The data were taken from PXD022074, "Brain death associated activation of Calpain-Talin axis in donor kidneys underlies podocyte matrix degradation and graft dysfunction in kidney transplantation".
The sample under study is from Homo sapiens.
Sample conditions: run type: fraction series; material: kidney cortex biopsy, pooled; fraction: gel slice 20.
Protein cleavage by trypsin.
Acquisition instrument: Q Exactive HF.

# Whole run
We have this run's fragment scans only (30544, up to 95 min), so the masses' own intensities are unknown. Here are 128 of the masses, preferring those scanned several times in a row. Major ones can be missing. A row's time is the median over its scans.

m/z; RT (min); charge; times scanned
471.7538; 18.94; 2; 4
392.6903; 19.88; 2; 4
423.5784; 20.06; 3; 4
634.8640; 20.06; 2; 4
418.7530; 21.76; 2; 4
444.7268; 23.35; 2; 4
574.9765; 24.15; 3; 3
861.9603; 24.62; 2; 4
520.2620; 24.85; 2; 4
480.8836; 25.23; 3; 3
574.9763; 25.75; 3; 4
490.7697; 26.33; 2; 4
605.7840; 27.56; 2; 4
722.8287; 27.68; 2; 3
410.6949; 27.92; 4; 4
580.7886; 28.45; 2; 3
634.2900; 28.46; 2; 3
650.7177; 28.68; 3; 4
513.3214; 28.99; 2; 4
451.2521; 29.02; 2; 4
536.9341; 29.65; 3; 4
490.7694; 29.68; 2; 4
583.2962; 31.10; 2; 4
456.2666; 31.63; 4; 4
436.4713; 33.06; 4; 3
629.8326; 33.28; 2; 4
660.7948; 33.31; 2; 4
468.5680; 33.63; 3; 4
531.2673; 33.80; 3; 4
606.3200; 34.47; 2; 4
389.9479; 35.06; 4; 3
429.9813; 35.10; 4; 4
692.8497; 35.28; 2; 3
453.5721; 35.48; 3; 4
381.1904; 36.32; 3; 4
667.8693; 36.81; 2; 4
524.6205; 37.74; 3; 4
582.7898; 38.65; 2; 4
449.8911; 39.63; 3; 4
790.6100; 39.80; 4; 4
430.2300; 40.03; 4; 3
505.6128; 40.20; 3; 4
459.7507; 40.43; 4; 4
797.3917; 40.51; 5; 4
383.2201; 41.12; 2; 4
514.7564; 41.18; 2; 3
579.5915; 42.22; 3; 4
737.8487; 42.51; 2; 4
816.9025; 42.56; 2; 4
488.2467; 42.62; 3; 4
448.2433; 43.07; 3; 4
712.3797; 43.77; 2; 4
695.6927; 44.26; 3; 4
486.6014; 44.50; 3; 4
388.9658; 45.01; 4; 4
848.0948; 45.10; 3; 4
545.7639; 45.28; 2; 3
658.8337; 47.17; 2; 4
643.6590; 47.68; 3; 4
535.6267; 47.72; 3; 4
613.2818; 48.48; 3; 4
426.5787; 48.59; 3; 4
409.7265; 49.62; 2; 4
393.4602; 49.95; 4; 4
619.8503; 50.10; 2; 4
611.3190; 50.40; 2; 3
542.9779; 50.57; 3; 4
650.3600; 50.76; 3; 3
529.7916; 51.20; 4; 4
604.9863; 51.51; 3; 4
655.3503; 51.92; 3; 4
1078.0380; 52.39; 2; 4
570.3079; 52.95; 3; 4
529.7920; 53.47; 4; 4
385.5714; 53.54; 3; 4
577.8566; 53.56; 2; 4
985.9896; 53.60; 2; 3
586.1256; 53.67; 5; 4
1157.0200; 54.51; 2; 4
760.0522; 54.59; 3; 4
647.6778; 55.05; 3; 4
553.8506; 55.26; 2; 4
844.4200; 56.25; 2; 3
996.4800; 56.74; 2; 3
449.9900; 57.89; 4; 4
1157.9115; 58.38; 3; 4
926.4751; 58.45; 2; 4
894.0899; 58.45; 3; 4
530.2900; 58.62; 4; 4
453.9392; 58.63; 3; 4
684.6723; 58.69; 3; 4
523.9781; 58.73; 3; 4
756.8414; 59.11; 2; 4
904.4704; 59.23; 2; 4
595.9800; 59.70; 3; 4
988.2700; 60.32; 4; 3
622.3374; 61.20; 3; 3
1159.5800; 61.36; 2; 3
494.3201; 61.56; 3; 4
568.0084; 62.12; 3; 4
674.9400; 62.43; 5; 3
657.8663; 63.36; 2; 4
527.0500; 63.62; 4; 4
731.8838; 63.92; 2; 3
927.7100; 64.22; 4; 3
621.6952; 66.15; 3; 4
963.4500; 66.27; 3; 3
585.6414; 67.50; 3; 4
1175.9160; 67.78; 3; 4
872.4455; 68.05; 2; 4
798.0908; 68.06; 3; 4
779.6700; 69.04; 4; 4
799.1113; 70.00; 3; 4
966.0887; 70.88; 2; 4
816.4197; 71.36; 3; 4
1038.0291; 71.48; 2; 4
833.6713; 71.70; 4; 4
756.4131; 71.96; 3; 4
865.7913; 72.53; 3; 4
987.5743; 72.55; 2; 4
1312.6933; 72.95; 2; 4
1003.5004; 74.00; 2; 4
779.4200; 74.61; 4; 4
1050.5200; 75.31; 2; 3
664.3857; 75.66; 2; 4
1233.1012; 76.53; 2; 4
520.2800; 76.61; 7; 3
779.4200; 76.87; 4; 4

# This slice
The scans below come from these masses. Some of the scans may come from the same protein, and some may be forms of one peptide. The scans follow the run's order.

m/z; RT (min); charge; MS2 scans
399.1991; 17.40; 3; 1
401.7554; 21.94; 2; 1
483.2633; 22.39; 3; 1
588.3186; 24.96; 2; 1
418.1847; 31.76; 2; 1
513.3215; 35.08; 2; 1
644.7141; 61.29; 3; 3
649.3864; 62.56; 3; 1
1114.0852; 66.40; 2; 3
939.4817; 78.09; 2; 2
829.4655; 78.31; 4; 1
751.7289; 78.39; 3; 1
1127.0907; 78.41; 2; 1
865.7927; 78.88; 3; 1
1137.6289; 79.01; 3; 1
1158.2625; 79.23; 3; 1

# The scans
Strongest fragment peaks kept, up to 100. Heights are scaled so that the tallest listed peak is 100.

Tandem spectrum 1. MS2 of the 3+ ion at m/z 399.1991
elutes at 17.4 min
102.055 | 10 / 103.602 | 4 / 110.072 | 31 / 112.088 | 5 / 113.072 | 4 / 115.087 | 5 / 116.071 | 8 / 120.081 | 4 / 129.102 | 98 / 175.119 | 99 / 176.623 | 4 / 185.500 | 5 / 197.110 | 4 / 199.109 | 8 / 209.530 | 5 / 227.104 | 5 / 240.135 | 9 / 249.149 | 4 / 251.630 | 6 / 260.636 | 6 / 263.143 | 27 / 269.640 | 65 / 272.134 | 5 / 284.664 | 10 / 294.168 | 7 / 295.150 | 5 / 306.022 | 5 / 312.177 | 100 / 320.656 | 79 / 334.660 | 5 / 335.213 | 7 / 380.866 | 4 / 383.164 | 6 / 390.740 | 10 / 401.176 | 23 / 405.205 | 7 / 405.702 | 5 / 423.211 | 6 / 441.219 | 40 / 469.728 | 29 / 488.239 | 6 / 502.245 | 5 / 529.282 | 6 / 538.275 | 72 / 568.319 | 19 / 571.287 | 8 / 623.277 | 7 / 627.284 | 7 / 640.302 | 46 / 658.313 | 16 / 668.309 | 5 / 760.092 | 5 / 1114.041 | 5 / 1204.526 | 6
Annotation: y(1) at 175.119, y(2) at 312.177, y(3) at 441.219, y(4) at 538.275, y(4)^2+ at 269.640, y(6)^2+ at 405.205, y(7)^2+ at 469.728, b(5) at 658.313, y(2)-18 at 294.168, y(2)-17 at 295.150, y(3)-18 at 423.211, y(4)-18^2+ at 260.636, b(2)-18 at 240.135, b(4)-18^2+ at 263.143, b(5)-18 at 640.302, b(5)-18^2+ at 320.656, a(1) at 102.055, internal PE-28 at 199.109, internal PE at 227.104, internal RD at 272.134, internal ERD-18 at 383.164, internal ERD at 401.176, immonium H at 110.072, immonium R-17 at 112.088
Proposed peptide: EKERDPEHR
Confidence in the match: confident, 99%
Lower-ranked matches: nothing close
From: Vitamin K epoxide reductase complex subunit 1-like protein 1 (VKORC1L1, Q8N0U8)

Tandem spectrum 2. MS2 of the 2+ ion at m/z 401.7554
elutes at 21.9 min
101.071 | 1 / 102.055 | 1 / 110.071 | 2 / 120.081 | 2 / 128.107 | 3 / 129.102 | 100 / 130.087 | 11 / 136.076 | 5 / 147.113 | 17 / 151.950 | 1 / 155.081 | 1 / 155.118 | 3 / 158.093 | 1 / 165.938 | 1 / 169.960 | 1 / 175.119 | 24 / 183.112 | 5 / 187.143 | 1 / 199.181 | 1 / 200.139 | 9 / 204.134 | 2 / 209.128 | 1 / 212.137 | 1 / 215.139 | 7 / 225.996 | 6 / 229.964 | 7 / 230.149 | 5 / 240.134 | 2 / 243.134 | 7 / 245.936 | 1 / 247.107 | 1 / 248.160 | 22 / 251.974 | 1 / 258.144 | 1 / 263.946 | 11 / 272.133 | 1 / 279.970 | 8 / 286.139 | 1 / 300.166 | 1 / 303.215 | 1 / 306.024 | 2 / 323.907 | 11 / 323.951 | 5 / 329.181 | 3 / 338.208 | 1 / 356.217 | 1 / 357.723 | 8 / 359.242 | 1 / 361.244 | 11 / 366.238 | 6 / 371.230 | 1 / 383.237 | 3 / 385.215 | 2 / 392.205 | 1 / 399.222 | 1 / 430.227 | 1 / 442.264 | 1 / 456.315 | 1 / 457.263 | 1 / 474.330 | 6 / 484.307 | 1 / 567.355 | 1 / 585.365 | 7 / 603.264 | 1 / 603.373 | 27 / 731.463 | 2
Annotation: y(1) at 147.113, y(2) at 248.160, y(3) at 361.244, y(4) at 474.330, y(5) at 603.373, y(6) at 731.463, y(6)^2+ at 366.238, b(2) at 200.139, b(3) at 329.181, b(4) at 442.264, y(1)-18 at 129.102, y(1)-17 at 130.087, y(2)-18 at 230.149, y(4)-18 at 456.315, y(5)-18 at 585.365, y(6)-17^2+ at 357.723, b(2)-17 at 183.112, internal EIL-18 at 338.208, internal EIL at 356.217, internal KEI at 371.230, internal EILT at 457.263, immonium E at 102.055
Proposed peptide: AKEILTK
Confidence in the match: confident, 99%
Lower-ranked matches: nothing close
From: Serine/threonine-protein phosphatase 2A catalytic subunit alpha isoform (PPP2CA, P67775) (or a close relative)

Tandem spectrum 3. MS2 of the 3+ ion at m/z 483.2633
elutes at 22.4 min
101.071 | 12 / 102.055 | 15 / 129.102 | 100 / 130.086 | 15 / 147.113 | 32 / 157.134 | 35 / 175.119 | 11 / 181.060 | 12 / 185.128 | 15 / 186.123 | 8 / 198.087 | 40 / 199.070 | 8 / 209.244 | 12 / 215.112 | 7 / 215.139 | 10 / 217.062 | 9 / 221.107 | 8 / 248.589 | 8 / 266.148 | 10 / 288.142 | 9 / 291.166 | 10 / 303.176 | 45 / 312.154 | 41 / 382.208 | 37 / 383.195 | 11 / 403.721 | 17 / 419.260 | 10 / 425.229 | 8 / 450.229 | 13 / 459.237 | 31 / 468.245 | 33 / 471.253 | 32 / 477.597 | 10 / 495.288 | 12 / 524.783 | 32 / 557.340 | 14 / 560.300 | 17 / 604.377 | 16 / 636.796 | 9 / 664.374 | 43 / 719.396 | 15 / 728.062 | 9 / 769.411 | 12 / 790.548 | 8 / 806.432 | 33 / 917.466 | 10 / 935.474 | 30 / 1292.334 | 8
Annotation: y(1) at 147.113, y(3) at 291.166, y(4) at 419.260, y(6) at 604.377, y(7) at 719.396, y(8) at 806.432, y(8)^2+ at 403.721, y(9) at 935.474, y(9)^2+ at 468.245, y(10)^2+ at 524.783, y(11)^2+ at 560.300, y(1)-18 at 129.102, y(1)-17 at 130.086, y(9)-18 at 917.466, y(9)-18^2+ at 459.237, b(2)-18 at 198.087, b(2)-17 at 199.070, b(3)-17 at 312.154, b(4)-18 at 382.208, b(4)-17 at 383.195, b(5)-18 at 495.288, a(1) at 101.071, internal LA-28 at 157.134, internal LA at 185.128, internal GK at 186.123, immonium E at 102.055
Proposed peptide: QSLAIESDGKKGSK
Confidence in the match: confident, 99%
Lower-ranked matches: nothing close
From: Phosphatidylcholine transfer protein (PCTP, Q9UKL6)

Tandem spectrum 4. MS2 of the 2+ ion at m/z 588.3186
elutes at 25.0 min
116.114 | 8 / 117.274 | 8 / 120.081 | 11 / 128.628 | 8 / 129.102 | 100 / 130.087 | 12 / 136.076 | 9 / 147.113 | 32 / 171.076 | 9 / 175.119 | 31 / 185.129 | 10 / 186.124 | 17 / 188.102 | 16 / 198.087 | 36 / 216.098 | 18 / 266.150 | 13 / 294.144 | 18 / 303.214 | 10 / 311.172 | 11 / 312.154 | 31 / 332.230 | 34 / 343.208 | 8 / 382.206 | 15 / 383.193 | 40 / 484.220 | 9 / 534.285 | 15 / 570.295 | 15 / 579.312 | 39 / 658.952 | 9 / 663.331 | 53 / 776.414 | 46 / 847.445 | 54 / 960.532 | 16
Compared with scan 3, this peptide measures about 272.15 Da lighter. Shared peaks include scan 3's y(1). Shifted by that mass: scan 3's y(6) to 332.230 (y(3) here), y(8) to 534.285 (y(5) here), y(9) to 663.331 (y(6) here).
Annotation: y(1) at 147.113, y(3) at 332.230, y(5) at 534.285, y(6) at 663.331, y(7) at 776.414, y(8) at 847.445, y(9) at 960.532, b(2) at 216.098, y(1)-18 at 129.102, y(1)-17 at 130.087, b(2)-18 at 198.087, b(3)-18 at 311.172, b(3)-17 at 312.154, b(4)-18 at 382.206, b(4)-17 at 383.193, a(2) at 188.102, prec-18^2+ at 579.312, internal LA at 185.129, internal GK at 186.124
Proposed peptide: QSLAIESDGKK
Confidence in the match: confident, 99%
Lower-ranked matches: nothing close
From: Phosphatidylcholine transfer protein (PCTP, Q9UKL6)

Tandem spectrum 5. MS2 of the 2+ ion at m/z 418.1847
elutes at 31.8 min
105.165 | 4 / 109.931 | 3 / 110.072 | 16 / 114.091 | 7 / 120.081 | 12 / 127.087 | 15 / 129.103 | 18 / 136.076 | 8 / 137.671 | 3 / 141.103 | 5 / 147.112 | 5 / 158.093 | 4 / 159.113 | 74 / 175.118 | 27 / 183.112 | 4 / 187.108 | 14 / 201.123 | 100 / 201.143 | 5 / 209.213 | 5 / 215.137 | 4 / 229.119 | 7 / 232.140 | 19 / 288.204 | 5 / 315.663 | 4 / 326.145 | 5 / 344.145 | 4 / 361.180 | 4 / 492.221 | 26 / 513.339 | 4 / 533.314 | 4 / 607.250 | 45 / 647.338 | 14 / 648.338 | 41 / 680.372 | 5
Annotation: y(1) at 175.118, y(2) at 232.140, y(3) at 361.180, y(4) at 492.221, y(5) at 607.250, b(2) at 229.119, b(3) at 344.145, y(1)-17 at 158.093, a(2) at 201.123
Proposed peptide: DLDMEGR
Confidence in the match: confident, 99%
Lower-ranked matches: nothing close
From: Phosphatidylcholine transfer protein (PCTP, Q9UKL6)

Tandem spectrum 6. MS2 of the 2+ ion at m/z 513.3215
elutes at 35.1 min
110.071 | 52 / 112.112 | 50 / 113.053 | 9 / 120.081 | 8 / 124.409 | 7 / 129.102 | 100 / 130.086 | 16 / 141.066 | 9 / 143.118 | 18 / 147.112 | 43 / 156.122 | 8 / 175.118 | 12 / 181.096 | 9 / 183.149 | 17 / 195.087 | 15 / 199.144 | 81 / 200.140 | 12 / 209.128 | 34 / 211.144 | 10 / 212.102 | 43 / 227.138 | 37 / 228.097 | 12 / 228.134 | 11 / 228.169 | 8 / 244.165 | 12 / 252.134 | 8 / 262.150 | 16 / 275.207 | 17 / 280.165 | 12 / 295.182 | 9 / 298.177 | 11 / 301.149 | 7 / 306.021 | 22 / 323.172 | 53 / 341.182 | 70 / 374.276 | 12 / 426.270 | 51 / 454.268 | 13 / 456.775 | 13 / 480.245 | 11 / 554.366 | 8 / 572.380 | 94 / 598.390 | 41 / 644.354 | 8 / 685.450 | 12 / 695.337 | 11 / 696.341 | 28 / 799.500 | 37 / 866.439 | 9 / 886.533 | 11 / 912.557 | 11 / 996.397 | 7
Annotation: y(1) at 147.112, y(2) at 275.207, y(3) at 374.276, y(5) at 572.380, y(7) at 799.500, y(8) at 886.533, b(2) at 227.138, b(3) at 341.182, b(4) at 454.268, y(1)-18 at 129.102, y(1)-17 at 130.086, y(5)-18 at 554.366, b(2)-18 at 209.128, b(3)-18 at 323.172, a(1) at 112.112, a(2) at 199.144, a(4) at 426.270, internal LP-28 at 183.149, internal NL-28 at 200.140, internal LP at 211.144, internal NL at 228.134, internal VK at 228.169, internal PTV-18 at 280.165, internal PTV at 298.177
Proposed peptide: (+26.02)-ISNLPTVKK
Confidence in the match: fairly confident, 85%
Lower-ranked matches: other [doubtful, 15%]
From: Glutathione S-transferase A1 (GSTA1, P08263) (or a close relative)

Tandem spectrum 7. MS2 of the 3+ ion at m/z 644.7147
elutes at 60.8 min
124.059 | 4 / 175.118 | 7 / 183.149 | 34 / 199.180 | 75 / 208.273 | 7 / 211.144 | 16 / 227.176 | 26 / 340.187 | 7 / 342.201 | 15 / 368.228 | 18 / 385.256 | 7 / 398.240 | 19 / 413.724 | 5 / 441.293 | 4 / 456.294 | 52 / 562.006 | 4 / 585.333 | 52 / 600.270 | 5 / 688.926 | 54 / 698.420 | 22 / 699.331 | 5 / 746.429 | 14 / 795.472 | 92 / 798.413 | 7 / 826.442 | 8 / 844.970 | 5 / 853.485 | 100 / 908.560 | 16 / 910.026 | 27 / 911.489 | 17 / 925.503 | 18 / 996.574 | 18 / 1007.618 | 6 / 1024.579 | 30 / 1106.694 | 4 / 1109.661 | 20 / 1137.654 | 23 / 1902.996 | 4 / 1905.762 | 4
Annotation: y(1) at 175.118, y(3) at 385.256, y(4) at 456.294, y(5) at 585.333, y(6) at 698.420, y(7) at 795.472, y(7)^2+ at 398.240, y(8) at 908.560, y(9) at 1007.618, y(10) at 1106.694, y(12)^2+ at 688.926, y(13)^2+ at 746.429, y(15)^2+ at 853.485, y(16)^2+ at 910.026, b(2) at 227.176, b(3) at 342.201, b(7) at 826.442, b(7)^2+ at 413.724, b(8) at 925.503, b(9) at 1024.579, b(10) at 1137.654, y(3)-17 at 368.228, y(15)-17^2+ at 844.970, a(2) at 199.180, internal LP-28 at 183.149, internal LP at 211.144, internal PIE at 340.187
Proposed peptide: LLDVDNRVVLPIEAPIR
Confidence in the match: confident, 99%
Lower-ranked matches: nothing close
From: Cytochrome c oxidase subunit 2 (MT-CO2, P00403)

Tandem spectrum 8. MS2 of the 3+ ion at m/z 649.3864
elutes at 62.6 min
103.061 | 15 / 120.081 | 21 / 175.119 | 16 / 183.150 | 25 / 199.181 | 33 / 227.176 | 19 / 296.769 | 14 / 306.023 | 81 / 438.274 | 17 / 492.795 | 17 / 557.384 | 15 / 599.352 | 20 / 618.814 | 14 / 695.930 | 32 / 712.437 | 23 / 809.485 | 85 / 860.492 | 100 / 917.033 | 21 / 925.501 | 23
Compared with scan 7, the neutral mass is about 14.02 Da heavier. The peaks in common include that scan's b(2) and y(1). Moved by the same mass, divided by the ion's charge: that scan's y(5) to 599.352, y(6) to 712.437, y(7) to 809.485, y(12)^2+ to 695.930, y(15)^2+ to 860.492.
Annotation: y(1) at 175.119, y(5) at 599.352, y(6) at 712.437, y(7) at 809.485, y(12)^2+ at 695.930, y(15)^2+ at 860.492, y(16)^2+ at 917.033, b(2) at 227.176, a(2) at 199.181
Proposed peptide: LLDVDNRVVLPIE(+14.02)APIR
Confidence in the match: fairly confident, 85%
Lower-ranked matches: other [doubtful, 15%]
From: Cytochrome c oxidase subunit 2 (MT-CO2, P00403)

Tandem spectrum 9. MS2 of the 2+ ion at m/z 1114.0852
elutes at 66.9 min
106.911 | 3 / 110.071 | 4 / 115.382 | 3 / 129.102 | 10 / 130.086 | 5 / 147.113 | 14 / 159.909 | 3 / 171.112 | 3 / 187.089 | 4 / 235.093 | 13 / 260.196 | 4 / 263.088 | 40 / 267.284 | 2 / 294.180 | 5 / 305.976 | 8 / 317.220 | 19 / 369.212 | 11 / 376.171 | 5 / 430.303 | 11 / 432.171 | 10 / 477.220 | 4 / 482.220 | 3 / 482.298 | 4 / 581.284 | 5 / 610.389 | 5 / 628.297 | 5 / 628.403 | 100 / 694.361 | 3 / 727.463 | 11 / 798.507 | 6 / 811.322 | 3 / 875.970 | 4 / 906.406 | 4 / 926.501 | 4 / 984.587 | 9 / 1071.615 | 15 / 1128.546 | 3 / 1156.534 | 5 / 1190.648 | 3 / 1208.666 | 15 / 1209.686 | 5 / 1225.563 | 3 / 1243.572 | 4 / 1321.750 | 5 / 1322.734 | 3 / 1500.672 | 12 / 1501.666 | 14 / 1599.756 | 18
Annotation: y(1) at 147.113, y(2) at 260.196, y(3) at 317.220, y(4) at 430.303, y(6) at 628.403, y(7) at 727.463, y(8) at 798.507, y(9) at 984.587, y(10) at 1071.615, y(11) at 1208.666, y(12) at 1321.750, y(16)^2+ at 875.970, y(17)^2+ at 926.501, b(2) at 263.088, b(3) at 376.171, b(4) at 477.220, b(8) at 906.406, b(10) at 1156.534, b(11) at 1243.572, b(13) at 1500.672, b(14) at 1599.756, y(1)-18 at 129.102, y(1)-17 at 130.086, y(6)-18 at 610.389, y(11)-18 at 1190.648, b(11)-18 at 1225.563, a(2) at 235.093, a(10) at 1128.546, internal AV at 171.112, internal AVPT at 369.212, internal TSQD at 432.171, internal PTLGL at 482.298, immonium H at 110.071, b(13) isotope at 1501.666
Proposed peptide: MMITSQDVLHSWAVPTLGLK
Confidence in the match: confident, 99%
Lower-ranked matches: nothing close
From: Cytochrome c oxidase subunit 2 (MT-CO2, P00403)

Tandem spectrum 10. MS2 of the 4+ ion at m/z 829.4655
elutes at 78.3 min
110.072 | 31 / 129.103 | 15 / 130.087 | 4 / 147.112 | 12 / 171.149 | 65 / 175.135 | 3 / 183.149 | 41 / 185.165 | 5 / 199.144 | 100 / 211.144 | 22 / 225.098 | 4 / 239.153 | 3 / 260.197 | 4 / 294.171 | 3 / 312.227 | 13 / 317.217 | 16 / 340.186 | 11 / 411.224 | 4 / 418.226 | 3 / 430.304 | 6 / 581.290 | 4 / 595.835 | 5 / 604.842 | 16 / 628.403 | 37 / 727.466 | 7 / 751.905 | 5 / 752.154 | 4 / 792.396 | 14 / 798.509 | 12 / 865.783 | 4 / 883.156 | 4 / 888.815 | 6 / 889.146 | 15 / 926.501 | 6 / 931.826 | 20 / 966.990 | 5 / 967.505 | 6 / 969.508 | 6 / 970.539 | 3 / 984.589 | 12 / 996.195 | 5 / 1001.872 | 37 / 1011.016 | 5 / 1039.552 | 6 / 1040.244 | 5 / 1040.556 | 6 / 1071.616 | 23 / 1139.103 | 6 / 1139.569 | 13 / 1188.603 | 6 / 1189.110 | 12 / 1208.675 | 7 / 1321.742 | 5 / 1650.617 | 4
Compared with scan 9, the neutral mass is about 1087.68 Da heavier. Shared peaks include scan 9's y(6), y(7), y(8), y(9), y(10), y(11), y(12) and y(17)^2+.
Annotation: y(1) at 147.112, y(2) at 260.197, y(3) at 317.217, y(4) at 430.304, y(6) at 628.403, y(7) at 727.466, y(8) at 798.509, y(9) at 984.589, y(10) at 1071.616, y(11) at 1208.675, y(11)^2+ at 604.842, y(12) at 1321.742, y(17)^2+ at 926.501, y(24)^3+ at 888.815, y(25)^3+ at 931.826, y(26)^3+ at 969.508, y(27)^3+ at 1001.872, y(28)^3+ at 1039.552, b(2) at 199.144, b(3) at 312.227, y(1)-18 at 129.103, y(1)-17 at 130.087, y(11)-18^2+ at 595.835, a(2) at 171.149, internal LP-28 at 183.149, internal LP at 211.144, internal HS at 225.098, internal PIE at 340.186, internal PIEA at 411.224, immonium H at 110.072, y(24)^3+ isotope at 889.146
Proposed peptide: VVLPIEAPIRMMITSQDVLHSWAVPTLGLK
Confidence in the match: confident, 99%
Lower-ranked matches: nothing close
From: Cytochrome c oxidase subunit 2 (MT-CO2, P00403)

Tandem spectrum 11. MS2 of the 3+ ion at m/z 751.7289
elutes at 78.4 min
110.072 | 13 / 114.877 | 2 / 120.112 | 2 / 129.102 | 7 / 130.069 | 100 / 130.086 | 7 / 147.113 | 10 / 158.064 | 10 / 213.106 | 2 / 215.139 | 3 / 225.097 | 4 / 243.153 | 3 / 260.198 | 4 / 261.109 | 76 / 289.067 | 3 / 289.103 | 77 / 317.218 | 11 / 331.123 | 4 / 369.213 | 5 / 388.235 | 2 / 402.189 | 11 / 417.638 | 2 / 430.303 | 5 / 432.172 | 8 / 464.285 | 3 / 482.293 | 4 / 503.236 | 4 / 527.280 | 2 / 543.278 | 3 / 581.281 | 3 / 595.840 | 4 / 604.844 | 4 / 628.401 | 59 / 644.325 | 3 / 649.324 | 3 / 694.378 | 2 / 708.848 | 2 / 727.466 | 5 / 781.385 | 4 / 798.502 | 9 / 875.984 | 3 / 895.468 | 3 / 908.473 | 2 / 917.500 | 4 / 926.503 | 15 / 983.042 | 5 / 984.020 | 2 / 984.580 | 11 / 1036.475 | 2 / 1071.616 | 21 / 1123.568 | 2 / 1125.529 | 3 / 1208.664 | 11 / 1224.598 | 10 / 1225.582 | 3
Against scan 9, this peptide measures about 26.01 Da heavier. The peaks in common include scan 9's y(6), y(7), y(8), y(9), y(10), y(11), y(16)^2+ and y(17)^2+. Shifted by that mass: that scan's b(2) to 289.103, b(3) to 402.189, b(4) to 503.236.
Annotation: y(1) at 147.113, y(2) at 260.198, y(3) at 317.218, y(4) at 430.303, y(6) at 628.401, y(7) at 727.466, y(8) at 798.502, y(9) at 984.580, y(10) at 1071.616, y(11) at 1208.664, y(11)^2+ at 604.844, y(16)^2+ at 875.984, y(17)^2+ at 926.503, y(18)^2+ at 983.042, b(1) at 158.064, b(2) at 289.103, b(3) at 402.189, b(4) at 503.236, y(1)-18 at 129.102, y(1)-17 at 130.086, y(11)-18^2+ at 595.840, y(17)-18^2+ at 917.500, a(1) at 130.069, a(2) at 261.109, internal IT at 215.139, internal HS at 225.097, internal SQD at 331.123, internal AVPT at 369.213, internal TSQD at 432.172, internal PTLGL at 482.293, immonium H at 110.072
Proposed peptide: (+26.02)-MMITSQDVLHSWAVPTLGLK
Confidence in the match: fairly confident, 90%
Lower-ranked matches: nothing close
From: Cytochrome c oxidase subunit 2 (MT-CO2, P00403)

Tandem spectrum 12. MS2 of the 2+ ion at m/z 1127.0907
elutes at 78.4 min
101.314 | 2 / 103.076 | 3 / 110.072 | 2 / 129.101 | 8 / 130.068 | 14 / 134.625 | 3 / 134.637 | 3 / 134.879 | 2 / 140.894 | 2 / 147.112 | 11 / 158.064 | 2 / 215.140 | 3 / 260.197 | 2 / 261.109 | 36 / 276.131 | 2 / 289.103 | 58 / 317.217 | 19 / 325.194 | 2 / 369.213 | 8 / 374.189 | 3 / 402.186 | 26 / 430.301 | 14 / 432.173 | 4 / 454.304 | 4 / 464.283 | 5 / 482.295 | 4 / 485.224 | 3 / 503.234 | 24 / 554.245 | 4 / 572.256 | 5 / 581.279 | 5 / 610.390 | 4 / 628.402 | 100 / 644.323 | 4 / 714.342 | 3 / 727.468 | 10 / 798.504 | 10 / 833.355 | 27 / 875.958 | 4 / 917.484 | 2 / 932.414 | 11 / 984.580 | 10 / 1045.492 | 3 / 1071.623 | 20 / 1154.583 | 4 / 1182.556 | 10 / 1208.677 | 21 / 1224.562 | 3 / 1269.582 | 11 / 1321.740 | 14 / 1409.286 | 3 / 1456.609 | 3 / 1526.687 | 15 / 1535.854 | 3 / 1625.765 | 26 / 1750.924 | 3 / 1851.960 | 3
The same neutral mass as scan 11, at another charge and at about the same time. The peaks in common include scan 11's y(3), y(4), y(6), y(7), y(8), y(9), y(10) and y(11).
Annotation: y(1) at 147.112, y(2) at 260.197, y(3) at 317.217, y(4) at 430.301, y(6) at 628.402, y(7) at 727.468, y(8) at 798.504, y(9) at 984.580, y(10) at 1071.623, y(11) at 1208.677, y(12) at 1321.740, y(14) at 1535.854, y(16) at 1750.924, y(17) at 1851.960, b(1) at 158.064, b(2) at 289.103, b(3) at 402.186, b(4) at 503.234, b(7) at 833.355, b(8) at 932.414, b(9) at 1045.492, b(10) at 1182.556, b(11) at 1269.582, b(13) at 1526.687, b(14) at 1625.765, y(1)-18 at 129.101, y(6)-18 at 610.390, y(17)-18^2+ at 917.484, b(4)-18 at 485.224, b(5)-18 at 572.256, a(1) at 130.068, a(2) at 261.109, a(3) at 374.189, internal IT at 215.140, internal AVPT at 369.213, internal TSQD at 432.173, internal PTLGL at 482.295, immonium H at 110.072
Proposed peptide: (+26.02)-MMITSQDVLHSWAVPTLGLK
Confidence in the match: fairly confident, 90%
Lower-ranked matches: nothing close
From: Cytochrome c oxidase subunit 2 (MT-CO2, P00403)

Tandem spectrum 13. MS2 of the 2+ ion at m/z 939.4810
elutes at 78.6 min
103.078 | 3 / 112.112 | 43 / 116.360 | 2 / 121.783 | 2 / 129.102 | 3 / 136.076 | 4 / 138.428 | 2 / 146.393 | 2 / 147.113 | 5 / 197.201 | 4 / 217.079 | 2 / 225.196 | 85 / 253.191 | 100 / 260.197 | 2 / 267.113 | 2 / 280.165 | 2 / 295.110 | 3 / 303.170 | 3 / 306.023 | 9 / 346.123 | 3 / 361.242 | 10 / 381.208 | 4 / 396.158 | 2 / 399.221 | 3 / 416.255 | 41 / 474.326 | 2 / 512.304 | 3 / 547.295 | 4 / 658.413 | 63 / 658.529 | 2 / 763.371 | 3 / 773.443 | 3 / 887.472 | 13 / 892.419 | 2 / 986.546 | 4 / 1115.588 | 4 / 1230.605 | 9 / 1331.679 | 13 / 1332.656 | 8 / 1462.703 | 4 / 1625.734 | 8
Annotation: y(1) at 147.113, y(2) at 260.197, y(3) at 361.242, y(4) at 474.326, y(6) at 658.413, y(7) at 773.443, y(8) at 887.472, y(9) at 986.546, y(10) at 1115.588, y(11) at 1230.605, y(12) at 1331.679, y(13) at 1462.703, b(2) at 253.191, b(3) at 416.255, b(4) at 547.295, b(6) at 763.371, b(7) at 892.419, y(1)-18 at 129.102, a(1) at 112.112, a(2) at 225.196, internal YM at 295.110, internal TDE at 346.123, internal YMT at 396.158, internal PSLT at 399.221, internal PSLTI at 512.304, immonium Y at 136.076
Proposed peptide: (+26.02)-ILYMTDEVNDPSLTIK
Confidence in the match: fairly confident, 90%
Lower-ranked matches: nothing close
From: Cytochrome c oxidase subunit 2 (MT-CO2, P00403)

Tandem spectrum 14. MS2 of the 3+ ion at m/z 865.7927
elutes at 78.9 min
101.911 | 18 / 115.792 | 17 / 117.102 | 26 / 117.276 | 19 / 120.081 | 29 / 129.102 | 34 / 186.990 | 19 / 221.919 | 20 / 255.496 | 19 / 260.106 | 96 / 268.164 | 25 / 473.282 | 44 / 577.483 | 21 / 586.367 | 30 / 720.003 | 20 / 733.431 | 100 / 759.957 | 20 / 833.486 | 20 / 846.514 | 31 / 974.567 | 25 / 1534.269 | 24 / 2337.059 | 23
Annotation: y(4) at 473.282, y(5) at 586.367, y(6) at 733.431, y(7) at 846.514, y(8) at 974.567, b(2) at 260.106, immonium F at 120.081
Proposed peptide: VC(+57.02)VIDEIGKMELFSQLFIQAVR
Confidence in the match: fairly confident, 90%
Lower-ranked matches: nothing close
From: Cancer-related nucleoside-triphosphatase (NTPCR, Q9BSD7)

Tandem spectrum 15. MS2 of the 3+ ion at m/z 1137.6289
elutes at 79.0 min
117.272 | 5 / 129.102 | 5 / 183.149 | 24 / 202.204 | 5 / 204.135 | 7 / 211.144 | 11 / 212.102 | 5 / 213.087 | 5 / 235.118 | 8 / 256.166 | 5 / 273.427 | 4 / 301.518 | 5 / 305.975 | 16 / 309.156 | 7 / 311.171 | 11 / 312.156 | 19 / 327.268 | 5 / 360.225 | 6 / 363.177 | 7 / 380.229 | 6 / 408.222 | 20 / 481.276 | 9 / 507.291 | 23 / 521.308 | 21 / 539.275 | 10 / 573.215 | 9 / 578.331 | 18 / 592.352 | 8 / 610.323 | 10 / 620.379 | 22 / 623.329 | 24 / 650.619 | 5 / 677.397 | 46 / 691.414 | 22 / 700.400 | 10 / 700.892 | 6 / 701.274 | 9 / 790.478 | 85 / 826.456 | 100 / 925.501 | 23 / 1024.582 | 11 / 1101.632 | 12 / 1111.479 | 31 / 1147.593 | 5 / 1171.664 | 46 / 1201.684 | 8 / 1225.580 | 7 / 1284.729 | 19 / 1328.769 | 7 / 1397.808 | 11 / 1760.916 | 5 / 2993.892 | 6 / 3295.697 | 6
Annotation: y(2) at 204.135, y(5) at 592.352, y(7) at 826.456, y(9) at 1024.582, y(10) at 1171.664, y(11) at 1284.729, y(12) at 1397.808, b(2) at 211.144, b(5) at 521.308, b(6) at 620.379, b(7) at 691.414, b(8) at 790.478, b(11) at 1101.632, b(13) at 1328.769, y(1)-18 at 129.102, a(2) at 183.149, internal PN at 212.102, internal PD at 213.087, internal PH at 235.118, internal PPN at 309.156, internal PNV at 311.171, internal VPD at 312.156, internal IFV at 360.225, internal PHQ at 363.177, internal PPNV at 408.222, internal PNVVA at 481.276, internal PPNVV at 507.291, internal PPNVVA at 578.331, internal PDVVQA at 610.323, internal PHQFI at 623.329
Proposed peptide: LPPNVVAVPDVVQAAEDADILIFVVPHQFIGK
Confidence in the match: fairly confident, 90%
Lower-ranked matches: nothing close
From: Glycerol-3-phosphate dehydrogenase [NAD(+)], cytoplasmic (GPD1, P21695)

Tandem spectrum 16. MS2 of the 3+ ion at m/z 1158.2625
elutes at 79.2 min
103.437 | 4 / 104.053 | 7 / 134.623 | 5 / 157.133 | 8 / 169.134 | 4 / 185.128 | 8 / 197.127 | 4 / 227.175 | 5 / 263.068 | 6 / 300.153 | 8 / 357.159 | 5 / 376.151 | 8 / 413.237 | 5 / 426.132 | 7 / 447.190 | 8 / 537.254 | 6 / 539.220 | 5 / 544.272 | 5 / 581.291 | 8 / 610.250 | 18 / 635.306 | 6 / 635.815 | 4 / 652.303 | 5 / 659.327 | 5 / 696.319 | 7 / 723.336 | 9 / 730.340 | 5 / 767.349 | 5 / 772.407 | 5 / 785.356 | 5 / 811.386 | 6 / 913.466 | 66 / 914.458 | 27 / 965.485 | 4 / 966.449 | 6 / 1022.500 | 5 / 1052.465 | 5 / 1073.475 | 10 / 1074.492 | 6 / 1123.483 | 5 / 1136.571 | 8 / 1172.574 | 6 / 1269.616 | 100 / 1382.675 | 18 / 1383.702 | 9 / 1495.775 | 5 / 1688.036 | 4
Annotation: y(8) at 913.466, y(9) at 1073.475, y(9)^2+ at 537.254, y(10) at 1172.574, y(11) at 1269.616, y(11)^2+ at 635.306, y(12) at 1382.675, y(13) at 1495.775, y(25)^2+ at 1383.702, b(2) at 185.128, b(4) at 413.237, b(5) at 544.272, a(2) at 157.133, internal PV-28 at 169.134, internal PV at 197.127, internal LI at 227.175, internal IEG at 300.153, internal PVC(+57.02) at 357.159, internal LGEM(+15.99) at 447.190, internal PPEEK at 581.291, internal PPEEKD at 696.319, immonium M at 104.053
Proposed peptide: ALIDMYIEGIADLGEM(+15.99)ILLLPVC(+57.02)PPEEKDAK
Confidence in the match: tentative, 60%
Lower-ranked matches: ALIDM(+15.99)YIEGIADLGEMILLLPVC(+57.02)PPEEKDAK [doubtful, 25%]
From: Glutathione S-transferase A1 (GSTA1, P08263)

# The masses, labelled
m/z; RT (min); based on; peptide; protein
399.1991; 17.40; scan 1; EKERDPEHR; VKORC1L1
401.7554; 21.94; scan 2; AKEILTK; PPP2CA (or a close relative)
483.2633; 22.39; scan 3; QSLAIESDGKKGSK; PCTP
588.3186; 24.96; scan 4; QSLAIESDGKK; PCTP
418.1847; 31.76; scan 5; DLDMEGR; PCTP
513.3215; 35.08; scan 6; (+26.02)-ISNLPTVKK; GSTA1 (or a close relative)
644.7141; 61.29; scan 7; LLDVDNRVVLPIEAPIR; MT-CO2
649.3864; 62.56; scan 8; LLDVDNRVVLPIE(+14.02)APIR; MT-CO2
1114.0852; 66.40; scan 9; MMITSQDVLHSWAVPTLGLK; MT-CO2
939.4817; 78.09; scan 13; (+26.02)-ILYMTDEVNDPSLTIK; MT-CO2
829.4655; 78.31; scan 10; VVLPIEAPIRMMITSQDVLHSWAVPTLGLK; MT-CO2
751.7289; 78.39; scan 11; (+26.02)-MMITSQDVLHSWAVPTLGLK; MT-CO2
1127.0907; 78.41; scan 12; (+26.02)-MMITSQDVLHSWAVPTLGLK; MT-CO2
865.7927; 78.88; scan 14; VC(+57.02)VIDEIGKMELFSQLFIQAVR; NTPCR
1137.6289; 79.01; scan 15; LPPNVVAVPDVVQAAEDADILIFVVPHQFIGK; GPD1
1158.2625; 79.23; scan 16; ALIDMYIEGIADLGEM(+15.99)ILLLPVC(+57.02)PPEEKDAK (site uncertain); GSTA1

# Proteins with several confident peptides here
- Scans 3, 4 and 5: 3 peptides of Phosphatidylcholine transfer protein (PCTP, Q9UKL6). These scans cover residues 122-128 and 157-170 of its 214 residues.
- Scans 6 and 16: 2 peptides of Glutathione S-transferase A1 (GSTA1, P08263). These scans cover residues 90-120 and 188-196 of its 222 residues. 1 of the peptides could also come from a close relative.
- Scans 7, 8, 9, 10, 11, 12 and 13: 4 peptides of Cytochrome c oxidase subunit 2 (MT-CO2, P00403). These scans cover residues 83-98 and 135-171 of its 227 residues.